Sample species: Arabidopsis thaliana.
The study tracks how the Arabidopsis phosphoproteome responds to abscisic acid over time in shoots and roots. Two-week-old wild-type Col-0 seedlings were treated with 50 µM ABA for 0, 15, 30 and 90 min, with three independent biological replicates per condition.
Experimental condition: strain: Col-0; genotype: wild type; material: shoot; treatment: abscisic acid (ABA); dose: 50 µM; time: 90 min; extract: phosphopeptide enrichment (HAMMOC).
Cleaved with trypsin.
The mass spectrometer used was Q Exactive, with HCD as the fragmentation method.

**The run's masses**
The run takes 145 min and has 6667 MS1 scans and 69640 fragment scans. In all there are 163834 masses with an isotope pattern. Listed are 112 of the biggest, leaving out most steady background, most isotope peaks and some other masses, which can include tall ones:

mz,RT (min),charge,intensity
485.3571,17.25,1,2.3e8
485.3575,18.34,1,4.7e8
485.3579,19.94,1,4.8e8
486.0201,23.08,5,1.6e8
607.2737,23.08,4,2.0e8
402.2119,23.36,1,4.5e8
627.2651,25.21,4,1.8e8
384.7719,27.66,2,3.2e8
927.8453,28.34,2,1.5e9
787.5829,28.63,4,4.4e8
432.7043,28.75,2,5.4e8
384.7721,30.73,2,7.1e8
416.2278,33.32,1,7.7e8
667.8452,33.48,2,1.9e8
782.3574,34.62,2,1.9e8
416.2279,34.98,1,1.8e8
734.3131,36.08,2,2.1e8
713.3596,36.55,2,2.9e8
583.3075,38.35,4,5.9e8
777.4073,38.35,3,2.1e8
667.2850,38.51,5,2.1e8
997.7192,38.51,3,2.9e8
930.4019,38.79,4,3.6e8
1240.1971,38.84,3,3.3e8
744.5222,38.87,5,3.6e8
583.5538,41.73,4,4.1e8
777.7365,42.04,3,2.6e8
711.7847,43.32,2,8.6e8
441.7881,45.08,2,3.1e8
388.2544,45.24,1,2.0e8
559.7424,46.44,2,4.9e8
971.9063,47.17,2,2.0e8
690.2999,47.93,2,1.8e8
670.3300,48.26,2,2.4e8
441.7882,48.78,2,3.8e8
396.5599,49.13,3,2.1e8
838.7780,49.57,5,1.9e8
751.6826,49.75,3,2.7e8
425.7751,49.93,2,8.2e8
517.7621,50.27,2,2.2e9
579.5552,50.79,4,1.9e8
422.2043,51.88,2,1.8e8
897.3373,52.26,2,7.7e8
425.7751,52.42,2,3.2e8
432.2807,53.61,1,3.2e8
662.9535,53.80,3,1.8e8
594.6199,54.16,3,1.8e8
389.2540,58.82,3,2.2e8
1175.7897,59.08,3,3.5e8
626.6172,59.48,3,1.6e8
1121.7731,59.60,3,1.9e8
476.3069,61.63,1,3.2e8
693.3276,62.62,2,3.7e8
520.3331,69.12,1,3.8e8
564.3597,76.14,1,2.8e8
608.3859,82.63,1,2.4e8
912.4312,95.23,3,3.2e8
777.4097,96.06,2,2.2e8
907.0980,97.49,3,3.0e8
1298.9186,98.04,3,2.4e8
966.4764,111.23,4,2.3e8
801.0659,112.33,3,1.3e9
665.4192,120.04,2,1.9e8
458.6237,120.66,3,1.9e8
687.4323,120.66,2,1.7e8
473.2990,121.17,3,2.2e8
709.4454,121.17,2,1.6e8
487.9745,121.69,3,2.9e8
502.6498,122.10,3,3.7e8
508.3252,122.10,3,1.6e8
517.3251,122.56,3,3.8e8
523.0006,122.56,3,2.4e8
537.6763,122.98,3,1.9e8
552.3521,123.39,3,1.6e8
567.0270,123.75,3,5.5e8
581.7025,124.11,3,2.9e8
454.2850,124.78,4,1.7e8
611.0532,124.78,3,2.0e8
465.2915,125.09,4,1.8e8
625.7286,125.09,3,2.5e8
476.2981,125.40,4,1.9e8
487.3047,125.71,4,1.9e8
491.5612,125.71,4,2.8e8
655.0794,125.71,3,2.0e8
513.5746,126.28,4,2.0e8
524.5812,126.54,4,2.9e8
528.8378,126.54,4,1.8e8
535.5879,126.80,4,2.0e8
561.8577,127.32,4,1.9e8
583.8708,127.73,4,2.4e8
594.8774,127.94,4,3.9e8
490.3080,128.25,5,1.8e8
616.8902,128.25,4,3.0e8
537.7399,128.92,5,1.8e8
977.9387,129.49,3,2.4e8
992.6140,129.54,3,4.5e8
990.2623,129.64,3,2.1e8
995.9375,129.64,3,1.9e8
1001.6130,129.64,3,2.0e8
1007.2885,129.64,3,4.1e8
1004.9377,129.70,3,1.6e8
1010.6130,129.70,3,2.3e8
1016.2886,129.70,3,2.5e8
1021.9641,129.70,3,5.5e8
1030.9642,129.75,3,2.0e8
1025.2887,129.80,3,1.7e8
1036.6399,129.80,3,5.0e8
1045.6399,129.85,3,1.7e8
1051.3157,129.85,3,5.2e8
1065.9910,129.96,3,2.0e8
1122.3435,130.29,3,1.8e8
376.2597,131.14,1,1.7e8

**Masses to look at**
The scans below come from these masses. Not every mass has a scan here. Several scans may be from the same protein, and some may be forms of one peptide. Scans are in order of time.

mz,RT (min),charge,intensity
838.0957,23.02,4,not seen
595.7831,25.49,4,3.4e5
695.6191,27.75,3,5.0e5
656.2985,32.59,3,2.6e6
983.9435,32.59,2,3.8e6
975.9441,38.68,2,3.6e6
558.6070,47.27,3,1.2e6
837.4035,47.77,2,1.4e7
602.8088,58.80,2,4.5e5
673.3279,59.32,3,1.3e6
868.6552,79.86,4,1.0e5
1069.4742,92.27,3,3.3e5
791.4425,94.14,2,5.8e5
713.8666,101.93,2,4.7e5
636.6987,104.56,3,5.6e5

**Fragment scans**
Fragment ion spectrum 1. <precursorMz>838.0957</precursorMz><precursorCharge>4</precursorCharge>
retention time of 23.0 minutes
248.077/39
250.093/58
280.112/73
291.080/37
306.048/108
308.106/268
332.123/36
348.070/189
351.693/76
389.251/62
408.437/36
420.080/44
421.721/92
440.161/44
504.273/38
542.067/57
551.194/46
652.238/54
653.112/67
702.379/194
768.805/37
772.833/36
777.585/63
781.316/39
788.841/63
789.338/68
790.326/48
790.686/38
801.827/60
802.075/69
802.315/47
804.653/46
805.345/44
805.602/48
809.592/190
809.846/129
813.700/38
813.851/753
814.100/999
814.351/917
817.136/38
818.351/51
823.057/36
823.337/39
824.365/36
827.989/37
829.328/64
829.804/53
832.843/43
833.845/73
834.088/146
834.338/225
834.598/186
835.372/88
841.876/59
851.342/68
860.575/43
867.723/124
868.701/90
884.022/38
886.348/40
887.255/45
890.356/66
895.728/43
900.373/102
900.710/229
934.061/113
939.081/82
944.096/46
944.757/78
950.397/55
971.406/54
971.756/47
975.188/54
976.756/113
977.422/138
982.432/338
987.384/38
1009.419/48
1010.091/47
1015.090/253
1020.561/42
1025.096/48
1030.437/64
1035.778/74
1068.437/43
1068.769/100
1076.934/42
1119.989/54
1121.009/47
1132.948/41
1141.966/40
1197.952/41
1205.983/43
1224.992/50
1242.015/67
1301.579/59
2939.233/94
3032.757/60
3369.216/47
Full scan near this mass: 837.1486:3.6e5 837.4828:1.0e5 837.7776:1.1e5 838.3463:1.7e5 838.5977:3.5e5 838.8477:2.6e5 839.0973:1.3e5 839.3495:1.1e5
Interpreted peaks: no assignments
ID: unassigned

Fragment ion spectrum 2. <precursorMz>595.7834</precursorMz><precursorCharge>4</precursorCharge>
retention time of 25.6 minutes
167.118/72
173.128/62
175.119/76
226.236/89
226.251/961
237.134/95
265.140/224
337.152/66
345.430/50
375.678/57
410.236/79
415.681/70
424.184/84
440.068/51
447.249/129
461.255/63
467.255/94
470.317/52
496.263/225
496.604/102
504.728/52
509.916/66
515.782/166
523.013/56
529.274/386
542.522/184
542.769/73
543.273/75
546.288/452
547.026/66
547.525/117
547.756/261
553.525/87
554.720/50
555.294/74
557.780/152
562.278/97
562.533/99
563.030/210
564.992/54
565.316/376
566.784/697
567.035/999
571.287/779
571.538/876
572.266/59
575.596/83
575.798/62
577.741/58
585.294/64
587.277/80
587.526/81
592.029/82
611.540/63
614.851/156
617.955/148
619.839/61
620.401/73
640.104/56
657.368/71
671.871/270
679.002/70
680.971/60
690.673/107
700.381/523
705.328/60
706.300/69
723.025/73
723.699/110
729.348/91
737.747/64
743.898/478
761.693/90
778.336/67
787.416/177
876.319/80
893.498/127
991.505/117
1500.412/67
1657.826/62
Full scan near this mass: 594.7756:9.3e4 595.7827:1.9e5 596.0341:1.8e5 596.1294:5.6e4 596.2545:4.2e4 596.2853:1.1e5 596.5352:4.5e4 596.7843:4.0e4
Interpreted peaks: no assignments
ID: unassigned

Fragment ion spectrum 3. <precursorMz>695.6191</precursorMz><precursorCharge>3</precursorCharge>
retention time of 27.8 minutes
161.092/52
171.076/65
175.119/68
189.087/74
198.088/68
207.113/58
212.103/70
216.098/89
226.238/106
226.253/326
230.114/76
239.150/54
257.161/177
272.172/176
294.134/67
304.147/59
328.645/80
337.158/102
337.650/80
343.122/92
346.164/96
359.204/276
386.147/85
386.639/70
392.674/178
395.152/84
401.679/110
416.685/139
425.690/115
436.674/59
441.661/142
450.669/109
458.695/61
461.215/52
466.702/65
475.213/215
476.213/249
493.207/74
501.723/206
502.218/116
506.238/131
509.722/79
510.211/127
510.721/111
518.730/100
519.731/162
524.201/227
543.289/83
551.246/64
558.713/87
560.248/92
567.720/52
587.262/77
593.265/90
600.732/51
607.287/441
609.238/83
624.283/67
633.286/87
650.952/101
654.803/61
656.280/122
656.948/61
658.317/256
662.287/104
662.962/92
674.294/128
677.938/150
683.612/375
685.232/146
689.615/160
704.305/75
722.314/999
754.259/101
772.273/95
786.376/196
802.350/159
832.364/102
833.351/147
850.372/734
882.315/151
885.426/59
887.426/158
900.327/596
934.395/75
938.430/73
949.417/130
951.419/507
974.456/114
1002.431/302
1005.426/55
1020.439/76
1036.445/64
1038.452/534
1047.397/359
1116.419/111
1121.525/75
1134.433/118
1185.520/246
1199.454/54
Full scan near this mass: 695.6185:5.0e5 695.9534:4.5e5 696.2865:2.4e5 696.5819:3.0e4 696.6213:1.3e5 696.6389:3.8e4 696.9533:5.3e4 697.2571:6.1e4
Interpreted peaks: 175.119 is y1 +R, 272.172 is y2 +P, 359.204 is y3 +S, 506.238 is y4 +M[Oxidation], 607.287 is y5 +T, 304.147 is y5++, 722.314 is y6 +D, 850.372 is y7 +Q, 425.690 is y7++, 951.419 is y8 +T, 476.213 is y8++, 1038.452 is y9 +S, 519.731 is y9++, 1185.520 is y10 +F, 593.265 is y10++, 257.161 is b2 +KQ, 685.232 is b5 +S[Phospho]NM[Oxidation], 343.122 is b5++, 772.273 is b6 +S, 386.639 is b6++, 900.327 is b7 +Q, 450.669 is b7++, 1047.397 is b8 +F, 524.201 is b8++, 1134.433 is b9 +S, 567.720 is b9++, 543.289 is y5-CH4SO, 658.317 is y6-CH4SO, 704.305 is y6-H2O, 786.376 is y7-CH4SO, 832.364 is y7-H2O, 833.351 is y7-NH3, 416.685 is y7-H2O++, 887.426 is y8-CH4SO, 934.395 is y8-NH3, 974.456 is y9-CH4SO, 1020.439 is y9-H2O, 510.721 is y9-H2O++, 1121.525 is y10-CH4SO, 239.150 is b2-H2O, 587.262 is b5-H3PO4, 294.134 is b5-H3PO4++, 674.294 is b6-H3PO4, 754.259 is b6-H2O, 337.650 is b6-H3PO4++, 802.350 is b7-H3PO4, 882.315 is b7-H2O, 401.679 is b7-H3PO4++, 441.661 is b7-H2O++, 949.417 is b8-H3PO4, 475.213 is b8-H3PO4++, 1036.445 is b9-H3PO4, 1116.419 is b9-H2O, 518.730 is b9-H3PO4++, 558.713 is b9-H2O++, 609.238 is b10-H2O++, 633.286 is b11-H3PO4++, 662.962 is precursor-H3PO4+++, 689.615 is precursor-H2O+++, 161.092 is internal ST-CO, 171.076 is internal ST-H2O, 189.087 is internal ST, 198.088 is internal SQ-H2O, 212.103 is internal TQ-H2O, 216.098 is internal SQ, 230.114 is internal TQ
ID: KQS[Phospho]NM[Oxidation]SQFSTQDTM[Oxidation]SPR
ID confidence: 0.99
Lower-ranked matches: none in contention
From: Probable phospholipid-transporting ATPase 4 (ALA4, Q9LNQ4)

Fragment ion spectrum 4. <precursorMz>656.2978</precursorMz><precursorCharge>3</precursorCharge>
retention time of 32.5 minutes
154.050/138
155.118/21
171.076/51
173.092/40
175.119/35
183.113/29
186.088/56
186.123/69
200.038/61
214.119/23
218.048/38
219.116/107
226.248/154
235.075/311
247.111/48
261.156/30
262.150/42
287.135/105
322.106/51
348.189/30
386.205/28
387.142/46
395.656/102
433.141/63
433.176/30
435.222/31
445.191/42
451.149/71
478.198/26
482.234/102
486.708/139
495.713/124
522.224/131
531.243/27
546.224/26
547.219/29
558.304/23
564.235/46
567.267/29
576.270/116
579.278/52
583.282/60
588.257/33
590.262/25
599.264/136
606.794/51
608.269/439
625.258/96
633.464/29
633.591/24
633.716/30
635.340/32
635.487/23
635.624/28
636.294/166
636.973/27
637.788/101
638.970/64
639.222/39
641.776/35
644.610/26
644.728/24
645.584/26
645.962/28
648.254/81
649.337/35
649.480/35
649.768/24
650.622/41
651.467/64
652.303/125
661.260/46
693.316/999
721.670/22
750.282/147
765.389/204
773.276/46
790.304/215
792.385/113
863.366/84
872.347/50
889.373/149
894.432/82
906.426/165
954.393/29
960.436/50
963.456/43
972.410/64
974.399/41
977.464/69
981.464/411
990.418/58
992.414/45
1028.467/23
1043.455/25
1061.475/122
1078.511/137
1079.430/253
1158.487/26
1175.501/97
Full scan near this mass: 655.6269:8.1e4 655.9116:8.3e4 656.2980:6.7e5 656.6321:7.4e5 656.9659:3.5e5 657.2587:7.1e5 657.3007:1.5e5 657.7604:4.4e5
Interpreted peaks: 261.156 is y2 +NK, 348.189 is y3 +S, 435.222 is y4 +S, 579.278 is y6 +GS, 636.294 is y7 +G, 693.316 is y8 +G, 792.385 is y9 +V, 906.426 is y10 +N, 977.464 is y11 +A, 1078.511 is y12 +T, 247.111 is b2 +M[Oxidation]V, 433.176 is b4 +GE, 547.219 is b5 +N, 661.260 is b6 +N, 790.304 is b7 +E, 889.373 is b8 +V, 990.418 is b9 +T, 1175.501 is b11 +AN, 960.436 is y11-NH3, 531.243 is y12-NH3++, 183.113 is b2-CH4SO, 773.276 is b7-NH3, 872.347 is b8-NH3, 972.410 is b9-H2O, 1043.455 is b10-H2O, 219.116 is a2, 650.622 is precursor-NH3+++, 214.119 is internal VGG, 287.135 is internal TAN, 386.205 is internal VTAN
ID: M[Oxidation]VGENNEVTANVGGGSSSNK
ID confidence: 0.99
Lower-ranked matches: none in contention
From: Chaperone protein ClpC1, chloroplastic (CLPC1, Q9FI56)

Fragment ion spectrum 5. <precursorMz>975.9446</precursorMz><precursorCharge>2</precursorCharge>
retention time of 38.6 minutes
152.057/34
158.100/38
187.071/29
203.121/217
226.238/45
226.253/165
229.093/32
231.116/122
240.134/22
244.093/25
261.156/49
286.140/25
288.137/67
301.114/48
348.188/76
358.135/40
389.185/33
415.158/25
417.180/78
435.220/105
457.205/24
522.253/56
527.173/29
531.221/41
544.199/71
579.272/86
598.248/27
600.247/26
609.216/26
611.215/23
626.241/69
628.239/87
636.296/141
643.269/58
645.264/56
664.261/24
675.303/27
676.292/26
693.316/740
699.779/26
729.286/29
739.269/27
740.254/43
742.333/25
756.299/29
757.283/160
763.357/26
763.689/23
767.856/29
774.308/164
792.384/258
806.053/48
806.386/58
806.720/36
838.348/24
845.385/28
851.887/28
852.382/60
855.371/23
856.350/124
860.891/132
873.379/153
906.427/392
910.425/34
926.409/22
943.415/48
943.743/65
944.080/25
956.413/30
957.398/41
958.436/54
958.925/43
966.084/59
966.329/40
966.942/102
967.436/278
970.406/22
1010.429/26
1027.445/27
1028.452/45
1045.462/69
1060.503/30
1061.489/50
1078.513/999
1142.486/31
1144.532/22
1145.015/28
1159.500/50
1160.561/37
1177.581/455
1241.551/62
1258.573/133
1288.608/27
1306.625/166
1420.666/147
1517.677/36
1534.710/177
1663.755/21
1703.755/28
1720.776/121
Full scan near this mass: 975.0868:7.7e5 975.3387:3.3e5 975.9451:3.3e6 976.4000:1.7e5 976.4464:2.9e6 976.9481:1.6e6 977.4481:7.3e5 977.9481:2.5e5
Against scan 4, the neutral mass is about 16.00 Da lighter. Shared peaks include that scan's y3, y4, y6, y7, y8, y9, y10 and y12. Shifted by that mass: that scan's b2 to 231.116, b4 to 417.180, b5 to 531.221, b6 to 645.264, b7 to 774.308.
Interpreted peaks: 261.156 is y2 +NK, 348.188 is y3 +S, 435.220 is y4 +S, 522.253 is y5 +S, 579.272 is y6 +G, 636.296 is y7 +G, 693.316 is y8 +G, 792.384 is y9 +V, 906.427 is y10 +N, 1078.513 is y12 +TA, 1177.581 is y13 +V, 1306.625 is y14 +E, 1420.666 is y15 +N, 1534.710 is y16 +N, 767.856 is y16++, 1663.755 is y17 +E, 1720.776 is y18 +G, 860.891 is y18++, 910.425 is y19++ +V, 231.116 is b2 +MV, 288.137 is b3 +G, 417.180 is b4 +E, 531.221 is b5 +N, 645.264 is b6 +N, 774.308 is b7 +E, 873.379 is b8 +V, 1045.462 is b10 +TA, 1159.500 is b11 +N, 1258.573 is b12 +V, 675.303 is y8-H2O, 676.292 is y8-NH3, 1060.503 is y12-H2O, 1061.489 is y12-NH3, 1160.561 is y13-NH3, 1288.608 is y14-H2O, 1517.677 is y16-NH3, 1703.755 is y18-NH3, 851.887 is y18-H2O++, 852.382 is y18-NH3++, 628.239 is b6-NH3, 756.299 is b7-H2O, 757.283 is b7-NH3, 855.371 is b8-H2O, 856.350 is b8-NH3, 956.413 is b9-H2O, 957.398 is b9-NH3, 1027.445 is b10-H2O, 1142.486 is b11-NH3, 1241.551 is b12-NH3, 203.121 is a2, 389.185 is a4, 845.385 is a8, 966.942 is precursor-H2O++, 967.436 is precursor-NH3++, 187.071 is internal GE, 229.093 is internal NN, 244.093 is internal EN, 286.140 is internal VGE, 301.114 is internal GEN, 358.135 is internal ENN, 415.158 is internal GENN, 457.205 is internal NNEV
ID: MVGENNEVTANVGGGSSSNK
ID confidence: 0.99
Lower-ranked matches: none in contention
From: Chaperone protein ClpC1, chloroplastic (CLPC1, Q9FI56)

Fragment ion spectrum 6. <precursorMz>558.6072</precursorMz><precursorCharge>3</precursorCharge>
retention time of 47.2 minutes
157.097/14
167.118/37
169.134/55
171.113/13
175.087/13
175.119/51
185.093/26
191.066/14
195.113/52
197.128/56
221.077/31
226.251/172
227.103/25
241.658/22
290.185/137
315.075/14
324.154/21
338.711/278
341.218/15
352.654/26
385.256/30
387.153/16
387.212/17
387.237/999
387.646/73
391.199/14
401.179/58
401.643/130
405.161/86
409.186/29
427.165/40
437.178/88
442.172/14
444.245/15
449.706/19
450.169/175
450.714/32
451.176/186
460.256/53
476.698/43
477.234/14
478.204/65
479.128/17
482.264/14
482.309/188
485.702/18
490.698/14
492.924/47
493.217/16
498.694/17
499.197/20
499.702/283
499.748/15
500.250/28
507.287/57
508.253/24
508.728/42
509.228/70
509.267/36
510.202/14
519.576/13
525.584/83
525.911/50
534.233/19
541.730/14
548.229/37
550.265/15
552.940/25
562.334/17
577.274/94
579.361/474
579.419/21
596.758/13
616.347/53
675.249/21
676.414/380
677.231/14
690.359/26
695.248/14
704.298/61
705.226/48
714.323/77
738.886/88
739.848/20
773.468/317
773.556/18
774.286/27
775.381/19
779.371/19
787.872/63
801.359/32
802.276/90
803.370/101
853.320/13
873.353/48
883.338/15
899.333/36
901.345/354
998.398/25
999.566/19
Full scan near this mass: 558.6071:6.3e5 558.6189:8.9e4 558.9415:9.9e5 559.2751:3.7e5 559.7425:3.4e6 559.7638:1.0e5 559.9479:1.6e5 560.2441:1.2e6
Interpreted peaks: 175.119 is y1 +R, 385.256 is y3 +PI, 482.309 is y4 +P, 241.658 is y4++, 579.361 is y5 +P, 290.185 is y5++, 676.414 is y6 +P, 338.711 is y6++, 773.468 is y7 +P, 387.237 is y7++, 999.566 is y9 +PE, 787.872 is y14++, 525.584 is y14+++, 197.128 is b2 +VP, 508.253 is b5 +SSH, 675.249 is b6 +S[Phospho], 901.345 is b8 +PE, 451.176 is b8++, 998.398 is b9 +P, 499.702 is b9++, 548.229 is b10++ +P, 596.758 is b11++ +P, 562.334 is y5-NH3, 690.359 is y13-H3PO4++, 738.886 is y14-H3PO4++, 577.274 is b6-H3PO4, 803.370 is b8-H3PO4, 883.338 is b8-H2O, 442.172 is b8-H2O++, 450.714 is b9-H3PO4++, 490.698 is b9-H2O++, 169.134 is a2, 873.353 is a8, 157.097 is internal PS-CO, 167.118 is internal PP-CO, 185.093 is internal PS, 195.113 is internal PP, 227.103 is internal PE, 324.154 is internal PEP, 409.186 is internal PSSH, 479.128 is internal SSHS[Phospho]
ID: VPSSHS[Phospho]PEPPPPPIR
ID confidence: 0.90
Lower-ranked matches: VPSS[Phospho]HSPEPPPPPIR [0.05]; VPS[Phospho]SHSPEPPPPPIR [0.05]
From: BZIP domain class transcription factor (DUF630 and DUF632) (At1g02110, Q56W45)

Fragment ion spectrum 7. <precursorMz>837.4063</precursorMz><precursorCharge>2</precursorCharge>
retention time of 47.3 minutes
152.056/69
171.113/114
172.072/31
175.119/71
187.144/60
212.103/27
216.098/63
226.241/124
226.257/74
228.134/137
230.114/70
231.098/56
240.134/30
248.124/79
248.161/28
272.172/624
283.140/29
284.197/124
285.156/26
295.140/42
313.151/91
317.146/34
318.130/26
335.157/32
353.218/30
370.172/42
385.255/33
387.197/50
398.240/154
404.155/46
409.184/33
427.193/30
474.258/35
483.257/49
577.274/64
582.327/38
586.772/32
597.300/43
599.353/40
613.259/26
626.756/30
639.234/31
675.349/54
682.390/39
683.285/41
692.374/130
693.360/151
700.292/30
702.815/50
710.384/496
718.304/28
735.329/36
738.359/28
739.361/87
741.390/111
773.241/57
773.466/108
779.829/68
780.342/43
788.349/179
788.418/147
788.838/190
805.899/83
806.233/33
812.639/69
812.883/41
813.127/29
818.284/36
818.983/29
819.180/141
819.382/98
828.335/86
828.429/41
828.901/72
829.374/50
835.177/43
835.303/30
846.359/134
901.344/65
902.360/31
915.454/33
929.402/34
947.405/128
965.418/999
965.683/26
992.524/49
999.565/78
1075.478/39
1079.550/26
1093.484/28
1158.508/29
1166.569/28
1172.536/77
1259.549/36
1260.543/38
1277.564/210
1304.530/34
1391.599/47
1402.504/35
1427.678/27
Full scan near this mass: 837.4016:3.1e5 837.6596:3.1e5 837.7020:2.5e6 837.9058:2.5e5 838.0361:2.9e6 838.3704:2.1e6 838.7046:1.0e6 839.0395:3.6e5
Same neutral mass as scan 6, at another charge and at about the same time. Shared peaks include scan 6's b8, y1, y3, y7 and y9.
Interpreted peaks: 175.119 is y1 +R, 385.255 is y3 +PI, 773.466 is y7, 999.565 is y9 +PE, 1166.569 is y10 +S[Phospho], 901.344 is b8, 577.274 is b6-H3PO4, 788.418 is precursor-H3PO4++
ID: VPSSHS[Phospho]PEPPPPPIR
ID confidence: 0.90
Lower-ranked matches: none in contention
From: BZIP domain class transcription factor (DUF630 and DUF632) (At1g02110, Q56W45)

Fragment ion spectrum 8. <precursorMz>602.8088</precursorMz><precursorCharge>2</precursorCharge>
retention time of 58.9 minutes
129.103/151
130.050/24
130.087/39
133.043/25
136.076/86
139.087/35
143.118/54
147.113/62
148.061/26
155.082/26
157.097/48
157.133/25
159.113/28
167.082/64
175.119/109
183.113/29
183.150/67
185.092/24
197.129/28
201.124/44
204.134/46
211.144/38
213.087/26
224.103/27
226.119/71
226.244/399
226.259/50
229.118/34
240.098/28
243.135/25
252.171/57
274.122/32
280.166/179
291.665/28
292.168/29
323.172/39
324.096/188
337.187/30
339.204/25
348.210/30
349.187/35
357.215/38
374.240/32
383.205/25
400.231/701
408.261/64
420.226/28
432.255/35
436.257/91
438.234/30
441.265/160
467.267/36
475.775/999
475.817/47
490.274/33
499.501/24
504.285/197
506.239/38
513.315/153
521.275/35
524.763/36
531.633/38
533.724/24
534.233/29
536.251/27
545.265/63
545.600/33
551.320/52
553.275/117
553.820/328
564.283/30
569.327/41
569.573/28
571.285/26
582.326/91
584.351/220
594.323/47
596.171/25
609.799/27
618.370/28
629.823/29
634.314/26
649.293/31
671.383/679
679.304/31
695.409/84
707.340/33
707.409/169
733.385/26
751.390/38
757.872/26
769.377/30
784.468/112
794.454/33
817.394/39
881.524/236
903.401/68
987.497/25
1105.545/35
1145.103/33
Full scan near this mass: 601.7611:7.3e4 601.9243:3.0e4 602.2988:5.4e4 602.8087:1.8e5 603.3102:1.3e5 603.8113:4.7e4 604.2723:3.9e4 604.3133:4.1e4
Interpreted peaks: 175.119 is y1 +R, 400.231 is y3 +PQ, 513.315 is y4 +I, 584.351 is y5 +A, 671.383 is y6 +S, 784.468 is y7 +I, 881.524 is y8 +P, 441.265 is y8++, 524.763 is y9++ +S[Phospho], 1105.545 is y10 +G, 553.275 is y10++, 157.097 is b2 +VG, 324.096 is b3 +S[Phospho], 534.233 is b5 +PI, 383.205 is y3-NH3, 432.255 is y8-H2O++, 475.775 is y9-H3PO4++, 504.285 is y10-H3PO4++, 139.087 is b2-H2O, 226.119 is b3-H3PO4, 323.172 is b4-H3PO4, 436.257 is b5-H3PO4, 594.323 is b7-H3PO4, 707.409 is b8-H3PO4, 129.103 is a2, 506.239 is a5, 553.820 is precursor-H3PO4++, 183.113 is internal IS-H2O, 183.150 is internal PI-CO, 201.124 is internal IS, 211.144 is internal PI, 339.204 is internal IPQ
ID: VGS[Phospho]PISAIPQR
ID confidence: 0.99
Lower-ranked matches: none in contention
From: hypothetical protein (At5g50180, A0A178UKR9)

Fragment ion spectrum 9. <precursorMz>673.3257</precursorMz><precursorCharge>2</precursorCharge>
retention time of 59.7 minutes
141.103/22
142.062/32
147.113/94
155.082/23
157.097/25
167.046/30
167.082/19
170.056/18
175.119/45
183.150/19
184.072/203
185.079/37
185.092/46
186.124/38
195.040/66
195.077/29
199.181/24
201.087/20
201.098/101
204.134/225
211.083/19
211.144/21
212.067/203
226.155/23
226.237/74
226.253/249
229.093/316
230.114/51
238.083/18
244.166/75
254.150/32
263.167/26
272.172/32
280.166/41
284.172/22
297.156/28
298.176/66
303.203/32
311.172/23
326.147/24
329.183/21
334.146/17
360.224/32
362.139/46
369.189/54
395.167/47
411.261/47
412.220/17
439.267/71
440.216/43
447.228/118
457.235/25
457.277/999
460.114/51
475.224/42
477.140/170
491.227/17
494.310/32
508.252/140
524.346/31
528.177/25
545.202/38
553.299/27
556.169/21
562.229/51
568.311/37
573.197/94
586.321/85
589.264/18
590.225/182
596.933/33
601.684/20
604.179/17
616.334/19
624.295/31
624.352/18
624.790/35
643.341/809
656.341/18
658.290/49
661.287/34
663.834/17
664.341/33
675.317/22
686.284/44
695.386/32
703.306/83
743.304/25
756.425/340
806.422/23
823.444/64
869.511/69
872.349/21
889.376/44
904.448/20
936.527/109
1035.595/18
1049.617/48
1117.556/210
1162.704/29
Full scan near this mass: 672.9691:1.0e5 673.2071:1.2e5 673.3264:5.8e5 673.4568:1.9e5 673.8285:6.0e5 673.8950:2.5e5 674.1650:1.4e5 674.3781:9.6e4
Interpreted peaks: 147.113 is y1 +K, 204.134 is y2 +G, 303.203 is y3 +V, 360.224 is y4 +G, 457.277 is y5 +P, 586.321 is y6 +E, 643.341 is y7 +G, 756.425 is y8 +I, 869.511 is y9 +L, 1117.556 is y11 +PC[Trioxidation], 229.093 is b2 +NN, 326.147 is b3 +P, 477.140 is b4 +C[Trioxidation], 590.225 is b5 +L, 703.306 is b6 +I, 889.376 is b8 +GE, 186.124 is y2-H2O, 568.311 is y6-H2O, 211.083 is b2-H2O, 212.067 is b2-NH3, 460.114 is b4-NH3, 573.197 is b5-NH3, 686.284 is b6-NH3, 743.304 is b7-NH3, 872.349 is b8-NH3, 201.098 is a2, 562.229 is a5, 675.317 is a6, 155.082 is internal PG, 157.097 is internal GV, 254.150 is internal PGV, 311.172 is internal PGVG, 362.139 is internal PC[Trioxidation]L, 475.224 is internal PC[Trioxidation]LI, 661.287 is internal PC[Trioxidation]LIGE
ID: NNPC[Trioxidation]LIGEPGVGK
ID confidence: 0.90
Lower-ranked matches: none in contention
From: Chaperone protein ClpC1, chloroplastic (CLPC1, Q9FI56) (or a close relative)

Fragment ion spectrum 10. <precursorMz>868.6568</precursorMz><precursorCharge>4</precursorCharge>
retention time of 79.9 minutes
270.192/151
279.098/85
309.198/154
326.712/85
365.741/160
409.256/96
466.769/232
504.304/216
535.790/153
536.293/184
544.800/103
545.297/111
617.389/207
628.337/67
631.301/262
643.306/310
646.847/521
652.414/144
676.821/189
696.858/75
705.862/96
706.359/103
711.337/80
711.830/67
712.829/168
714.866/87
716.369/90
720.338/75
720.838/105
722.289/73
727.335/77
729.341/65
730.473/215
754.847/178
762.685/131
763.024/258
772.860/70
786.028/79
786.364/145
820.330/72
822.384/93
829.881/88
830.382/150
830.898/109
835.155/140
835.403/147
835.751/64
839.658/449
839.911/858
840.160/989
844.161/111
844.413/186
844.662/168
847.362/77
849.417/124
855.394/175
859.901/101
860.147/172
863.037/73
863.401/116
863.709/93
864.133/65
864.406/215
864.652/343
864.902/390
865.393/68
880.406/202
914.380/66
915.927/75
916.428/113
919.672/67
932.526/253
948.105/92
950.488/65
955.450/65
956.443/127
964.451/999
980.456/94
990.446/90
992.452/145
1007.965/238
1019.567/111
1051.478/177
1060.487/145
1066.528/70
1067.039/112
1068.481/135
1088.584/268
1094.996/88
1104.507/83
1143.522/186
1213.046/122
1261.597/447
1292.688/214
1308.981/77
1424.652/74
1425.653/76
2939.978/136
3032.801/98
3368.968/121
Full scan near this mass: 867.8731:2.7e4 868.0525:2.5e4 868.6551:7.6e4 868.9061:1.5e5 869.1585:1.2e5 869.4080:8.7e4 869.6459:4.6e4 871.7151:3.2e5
Interpreted peaks: 727.335 is y6, 855.394 is y7 +Q, 992.452 is y8 +H, 1261.597 is y11 +PTA, 631.301 is y11++, 1424.652 is y12 +Y, 712.829 is y12++, 786.364 is y13++ +F, 829.881 is y14++ +S, 880.406 is y15++ +T, 915.927 is y16++ +A, 964.451 is y17++ +P, 643.306 is y17+++, 1007.965 is y18++ +S, 1051.478 is y19++ +S, 1094.996 is y20++ +S, 1143.522 is y21++ +P, 762.685 is y21+++, 847.362 is y23+++ +SS[Phospho], 270.192 is b2 +RL, 504.304 is b4 +PH, 617.389 is b5 +I, 309.198 is b5++, 730.473 is b6 +L, 365.741 is b6++, 409.256 is b7++ +S, 932.526 is b8 +D, 466.769 is b8++, 1019.567 is b9 +S, 729.341 is b13++, 772.860 is b14++ +S, 955.450 is y17-H2O++, 1088.584 is b10-H3PO4, 544.800 is b10-H3PO4++, 676.821 is b12-H2O++, 720.338 is b13-H2O++, 844.161 is precursor-H3PO4++++, 864.406 is precursor-NH3++++, 545.297 is b10-H3PO4++ M+1, 720.838 is b13-H2O++ M+1, 763.024 is y21+++ M+1, 830.382 is y14++ M+1, 844.413 is precursor-H3PO4++++ M+1, 844.662 is precursor-H3PO4++++ M+2, 864.652 is precursor-NH3++++ M+1, 864.902 is precursor-NH3++++ M+2, 916.428 is y16++ M+1, 1425.653 is y12 M+1
ID: RLPHILSDSS[Phospho]PSSSPATSFYPTAHQNSTYSR
ID confidence: 0.95
Lower-ranked matches: none in contention
From: BZIP domain class transcription factor (DUF630 and DUF632) (At1g02110, Q56W45)

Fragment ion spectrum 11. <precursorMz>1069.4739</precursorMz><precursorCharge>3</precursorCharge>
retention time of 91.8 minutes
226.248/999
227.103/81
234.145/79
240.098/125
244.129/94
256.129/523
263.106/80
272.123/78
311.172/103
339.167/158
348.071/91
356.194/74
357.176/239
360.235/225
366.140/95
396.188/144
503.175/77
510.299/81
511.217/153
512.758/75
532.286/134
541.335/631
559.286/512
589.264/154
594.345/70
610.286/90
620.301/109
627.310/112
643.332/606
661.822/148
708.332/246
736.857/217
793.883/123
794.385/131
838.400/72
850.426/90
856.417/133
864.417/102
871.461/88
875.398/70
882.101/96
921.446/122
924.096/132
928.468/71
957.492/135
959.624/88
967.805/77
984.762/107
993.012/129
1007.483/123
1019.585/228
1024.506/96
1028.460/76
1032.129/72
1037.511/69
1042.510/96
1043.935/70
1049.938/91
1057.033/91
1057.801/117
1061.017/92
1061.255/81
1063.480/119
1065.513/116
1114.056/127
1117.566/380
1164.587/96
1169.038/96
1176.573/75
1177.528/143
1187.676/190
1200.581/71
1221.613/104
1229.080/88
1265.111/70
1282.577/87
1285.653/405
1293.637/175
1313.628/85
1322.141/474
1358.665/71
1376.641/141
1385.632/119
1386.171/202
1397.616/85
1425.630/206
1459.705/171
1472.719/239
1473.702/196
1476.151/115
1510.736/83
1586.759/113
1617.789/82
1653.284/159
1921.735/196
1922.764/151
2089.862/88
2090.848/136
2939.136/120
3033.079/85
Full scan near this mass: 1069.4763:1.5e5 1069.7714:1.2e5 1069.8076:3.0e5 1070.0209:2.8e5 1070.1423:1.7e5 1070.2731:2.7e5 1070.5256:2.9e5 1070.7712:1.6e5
Interpreted peaks: 234.145 is y2 +SK, 541.335 is y5 +PPL, 708.332 is y6 +S[Phospho], 921.446 is y8 +NV, 1117.566 is y10 +PV, 559.286 is y10++, 1285.653 is y12 +PA, 643.332 is y12++, 864.417 is y16++, 928.468 is y17++ +K, 1282.577 is y23++, 1425.630 is y26++ +GND, 1476.151 is y27++ +T, 256.129 is b3 +[Acetyl]-AAA, 357.176 is b4 +T, 1921.735 is b18, 2089.862 is b20 +PA, 1019.585 is y10-H3PO4, 510.299 is y10-H3PO4++, 1187.676 is y12-H3PO4, 594.345 is y12-H3PO4++, 1376.641 is y26-H3PO4++, 339.167 is b4-H2O, 396.188 is b5-H2O, 511.217 is b6-NH3, 244.129 is internal AAT, 311.172 is internal PVN, 2090.848 is b20 M+1
ID: [Acetyl]-AAATGNDDNGC[Carbamidomethyl]FDKPESEPAPVNVS[Phospho]PPLSK
ID confidence: 0.90
Lower-ranked matches: none in contention
From: tRNA (guanine(9)-N(1))-methyltransferase (AXX17_At5g46180, A0A178UF69)

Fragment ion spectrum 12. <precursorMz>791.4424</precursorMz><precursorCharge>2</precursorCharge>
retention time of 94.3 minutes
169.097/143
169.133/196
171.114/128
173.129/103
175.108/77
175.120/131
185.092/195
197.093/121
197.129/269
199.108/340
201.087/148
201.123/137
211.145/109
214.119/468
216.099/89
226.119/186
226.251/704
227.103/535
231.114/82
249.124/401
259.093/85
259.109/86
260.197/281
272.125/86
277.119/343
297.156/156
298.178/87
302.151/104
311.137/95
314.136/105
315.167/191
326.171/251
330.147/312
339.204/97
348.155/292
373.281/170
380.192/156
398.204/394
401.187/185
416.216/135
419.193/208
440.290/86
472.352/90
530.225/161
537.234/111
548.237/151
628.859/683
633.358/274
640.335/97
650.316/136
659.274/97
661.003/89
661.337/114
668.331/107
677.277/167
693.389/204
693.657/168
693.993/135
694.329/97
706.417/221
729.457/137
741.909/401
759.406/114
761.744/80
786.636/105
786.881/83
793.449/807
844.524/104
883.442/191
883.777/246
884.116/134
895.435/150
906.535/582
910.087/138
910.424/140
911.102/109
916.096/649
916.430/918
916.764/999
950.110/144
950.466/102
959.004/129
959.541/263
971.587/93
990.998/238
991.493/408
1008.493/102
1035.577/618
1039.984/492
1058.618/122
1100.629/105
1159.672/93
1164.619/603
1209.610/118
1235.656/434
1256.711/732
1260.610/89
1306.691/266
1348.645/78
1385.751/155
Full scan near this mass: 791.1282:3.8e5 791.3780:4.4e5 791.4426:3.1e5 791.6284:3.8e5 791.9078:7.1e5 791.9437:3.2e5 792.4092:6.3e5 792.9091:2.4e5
Interpreted peaks: 260.197 is y2 +LK, 373.281 is y3 +I, 844.524 is y7, 959.541 is y8 +D, 1058.618 is y9 +V, 1159.672 is y10 +T, 1256.711 is y11 +P, 628.859 is y11++, 1385.751 is y12 +E, 693.389 is y12++, 741.909 is y13++ +P, 197.129 is b2 +VP, 326.171 is b3 +E, 1209.610 is b11, 169.133 is a2, 298.178 is a3
ID: VPEPTVDETIQILK
ID confidence: 0.99
Lower-ranked matches: none in contention
From: Chaperone protein ClpC1, chloroplastic (CLPC1, Q9FI56)
Apparently also in the isolation window: EFAAEEISSM[Oxidation]VLIK, charge 2, m/z 791.91; its peaks: 277.119 is b2, 348.155 is b3, 419.193 is b4, 472.352 is y4, 548.237 is b5, 677.277 is b6, 706.417 is y6, 793.449 is y7, 906.535 is y8, 1035.577 is y9, 1164.619 is y10, 1235.656 is y11, 1306.691 is y12

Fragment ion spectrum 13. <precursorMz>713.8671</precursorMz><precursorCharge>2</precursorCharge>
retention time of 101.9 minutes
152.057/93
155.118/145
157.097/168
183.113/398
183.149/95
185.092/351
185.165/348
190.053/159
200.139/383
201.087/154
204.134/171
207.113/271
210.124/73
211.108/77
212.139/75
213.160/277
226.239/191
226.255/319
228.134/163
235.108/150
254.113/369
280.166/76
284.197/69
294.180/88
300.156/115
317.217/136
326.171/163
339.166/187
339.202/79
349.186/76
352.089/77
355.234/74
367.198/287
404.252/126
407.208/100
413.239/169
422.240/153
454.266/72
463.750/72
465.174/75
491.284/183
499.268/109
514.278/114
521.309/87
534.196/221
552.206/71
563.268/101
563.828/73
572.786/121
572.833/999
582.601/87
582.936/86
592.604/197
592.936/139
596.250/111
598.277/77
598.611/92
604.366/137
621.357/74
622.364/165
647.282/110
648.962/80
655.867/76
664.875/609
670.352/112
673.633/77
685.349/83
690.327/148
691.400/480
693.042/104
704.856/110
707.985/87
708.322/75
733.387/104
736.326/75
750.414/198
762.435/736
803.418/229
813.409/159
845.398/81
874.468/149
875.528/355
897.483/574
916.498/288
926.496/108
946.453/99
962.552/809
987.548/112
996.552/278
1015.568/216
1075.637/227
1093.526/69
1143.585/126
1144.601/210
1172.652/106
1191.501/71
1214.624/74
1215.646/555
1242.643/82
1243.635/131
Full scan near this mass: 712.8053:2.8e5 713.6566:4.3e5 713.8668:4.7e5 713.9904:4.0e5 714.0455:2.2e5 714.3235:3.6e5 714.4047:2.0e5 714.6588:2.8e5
Interpreted peaks: 317.217 is y3 +GLK, 404.252 is y4 +S, 491.284 is y5 +S, 604.366 is y6 +L, 691.400 is y7 +S, 762.435 is y8 +A, 875.528 is y9 +L, 962.552 is y10 +S, 1075.637 is y11 +L, 1242.643 is y12 +S[Phospho], 670.352 is y13++ +P, 185.092 is b2 +SP, 352.089 is b3 +S[Phospho], 465.174 is b4 +L, 552.206 is b5 +S, 736.326 is b7 +LA, 572.833 is y12-H3PO4++, 621.357 is y13-H3PO4++, 254.113 is b3-H3PO4, 367.198 is b4-H3PO4, 534.196 is b5-H2O, 647.282 is b6-H2O, 157.097 is a2, 664.875 is precursor-H3PO4++, 704.856 is precursor-H2O++
ID: SPS[Phospho]LSLASLSSGLK
ID confidence: 0.99
Lower-ranked matches: none in contention
From: Formin-like protein 1 (FH1, Q9SE97)
Apparently also in the isolation window: VKEEAQQLAM[Oxidation]VFQTVGAFK, charge 3, m/z 714.04; its peaks: 294.180 is y2, 422.240 is y4, 521.309 is y5, 685.349 is b6, 750.414 is y7, 813.409 is b7, 897.483 is y8, 926.496 is b8, 996.552 is y9, 1143.585 is y10, 1214.624 is y11, 1243.635 is b11

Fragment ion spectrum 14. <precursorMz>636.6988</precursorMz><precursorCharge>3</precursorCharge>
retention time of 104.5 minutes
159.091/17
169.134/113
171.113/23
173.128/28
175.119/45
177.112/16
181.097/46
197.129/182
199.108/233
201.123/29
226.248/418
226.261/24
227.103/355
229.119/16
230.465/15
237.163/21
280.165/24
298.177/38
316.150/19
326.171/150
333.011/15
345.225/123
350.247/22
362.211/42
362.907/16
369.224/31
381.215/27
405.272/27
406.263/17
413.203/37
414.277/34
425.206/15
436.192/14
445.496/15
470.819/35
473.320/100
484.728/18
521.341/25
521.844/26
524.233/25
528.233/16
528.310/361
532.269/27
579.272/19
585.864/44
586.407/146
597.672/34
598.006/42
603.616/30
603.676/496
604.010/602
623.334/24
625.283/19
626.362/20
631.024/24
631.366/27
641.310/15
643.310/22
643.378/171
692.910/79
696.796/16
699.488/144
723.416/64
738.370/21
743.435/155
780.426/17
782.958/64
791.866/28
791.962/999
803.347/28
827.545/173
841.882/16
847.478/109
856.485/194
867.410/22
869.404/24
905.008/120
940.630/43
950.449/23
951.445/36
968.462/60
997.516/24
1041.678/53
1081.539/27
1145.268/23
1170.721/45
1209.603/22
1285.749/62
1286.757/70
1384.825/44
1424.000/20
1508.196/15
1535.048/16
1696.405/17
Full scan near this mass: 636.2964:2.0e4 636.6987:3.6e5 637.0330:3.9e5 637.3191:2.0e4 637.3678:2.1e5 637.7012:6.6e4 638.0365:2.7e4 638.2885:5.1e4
Relative to scan 12, this peptide measures about 326.20 Da heavier. The peaks in common include scan 12's b2, b3 and b11. Moved by the same mass: scan 12's y2 to 586.407 (y5 here), y3 to 699.488 (y6 here), y7 to 1170.721 (y10 here), y8 to 1285.749 (y11 here), y9 to 1384.825 (y12 here).
Interpreted peaks: 175.119 is y1 +R, 345.225 is y3 +GL, 473.320 is y4 +K, 237.163 is y4++, 586.407 is y5 +L, 699.488 is y6 +I, 350.247 is y6++, 827.545 is y7 +Q, 414.277 is y7++, 940.630 is y8 +I, 470.819 is y8++, 1041.678 is y9 +T, 521.341 is y9++, 1170.721 is y10 +E, 585.864 is y10++, 1285.749 is y11 +D, 643.378 is y11++, 1384.825 is y12 +V, 692.910 is y12++, 743.435 is y13++ +T, 791.962 is y14++ +P, 528.310 is y14+++, 856.485 is y15++ +E, 905.008 is y16++ +P, 603.676 is y16+++, 197.129 is b2 +VP, 326.171 is b3 +E, 623.334 is b6 +PTV, 738.370 is b7 +D, 867.410 is b8 +E, 968.462 is b9 +T, 1081.539 is b10 +I, 1209.603 is b11 +Q, 782.958 is y14-H2O++, 847.478 is y15-H2O++, 950.449 is b9-H2O, 169.134 is a2, 298.177 is a3, 631.024 is precursor-NH3+++, 171.113 is internal GL, 173.128 is internal TV-CO, 181.097 is internal PT-H2O, 199.108 is internal PT, 201.123 is internal TV, 227.103 is internal PE, 316.150 is internal TVD, 413.203 is internal PTVD, 425.206 is internal PEPT, 521.844 is y9++ M+1, 604.010 is y16+++ M+1, 1286.757 is y11 M+1
ID: VPEPTVDETIQILKGLR
ID confidence: 0.99
Lower-ranked matches: none in contention
From: Chaperone protein ClpC1, chloroplastic (CLPC1, Q9FI56)

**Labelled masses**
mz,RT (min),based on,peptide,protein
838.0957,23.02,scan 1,no label,-
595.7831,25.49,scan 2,no label,-
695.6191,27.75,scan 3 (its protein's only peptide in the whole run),KQS[Phospho]NM[Oxidation]SQFSTQDTM[Oxidation]SPR,ALA4 (rests on one peptide)
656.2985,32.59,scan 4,M[Oxidation]VGENNEVTANVGGGSSSNK,CLPC1
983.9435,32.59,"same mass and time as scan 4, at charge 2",M[Oxidation]VGENNEVTANVGGGSSSNK,CLPC1
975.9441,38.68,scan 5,MVGENNEVTANVGGGSSSNK,CLPC1
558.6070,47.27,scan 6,VPSSHS[Phospho]PEPPPPPIR (site uncertain),BZIP domain class transcription factor (DUF630 and DUF632) (Q56W45)
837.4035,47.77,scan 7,VPSSHS[Phospho]PEPPPPPIR,BZIP domain class transcription factor (DUF630 and DUF632) (Q56W45)
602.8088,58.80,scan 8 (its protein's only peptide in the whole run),VGS[Phospho]PISAIPQR,hypothetical protein (A0A178UKR9) (rests on one peptide)
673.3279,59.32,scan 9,NNPC[Trioxidation]LIGEPGVGK,CLPC1 (or a close relative)
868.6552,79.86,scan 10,RLPHILSDSS[Phospho]PSSSPATSFYPTAHQNSTYSR,BZIP domain class transcription factor (DUF630 and DUF632) (Q56W45)
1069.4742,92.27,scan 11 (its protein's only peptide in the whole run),[Acetyl]-AAATGNDDNGC[Carbamidomethyl]FDKPESEPAPVNVS[Phospho]PPLSK,tRNA (guanine(9)-N(1))-methyltransferase (A0A178UF69) (rests on one peptide)
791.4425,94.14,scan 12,VPEPTVDETIQILK,CLPC1
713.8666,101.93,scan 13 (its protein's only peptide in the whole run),SPS[Phospho]LSLASLSSGLK,FH1 (rests on one peptide)
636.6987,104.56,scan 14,VPEPTVDETIQILKGLR,CLPC1

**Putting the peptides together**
- Scans 4, 5, 9, 12 and 14: 4 peptides of Chaperone protein ClpC1, chloroplastic (CLPC1, Q9FI56). These scans cover residues 234-253, 296-308 and 433-449 of its 929 residues. 1 of the peptides could also come from a close relative.
- Scans 6, 7 and 10: 2 peptides of BZIP domain class transcription factor (DUF630 and DUF632) (At1g02110, Q56W45). These scans cover residues 83-97 and 107-137 of its 703 residues.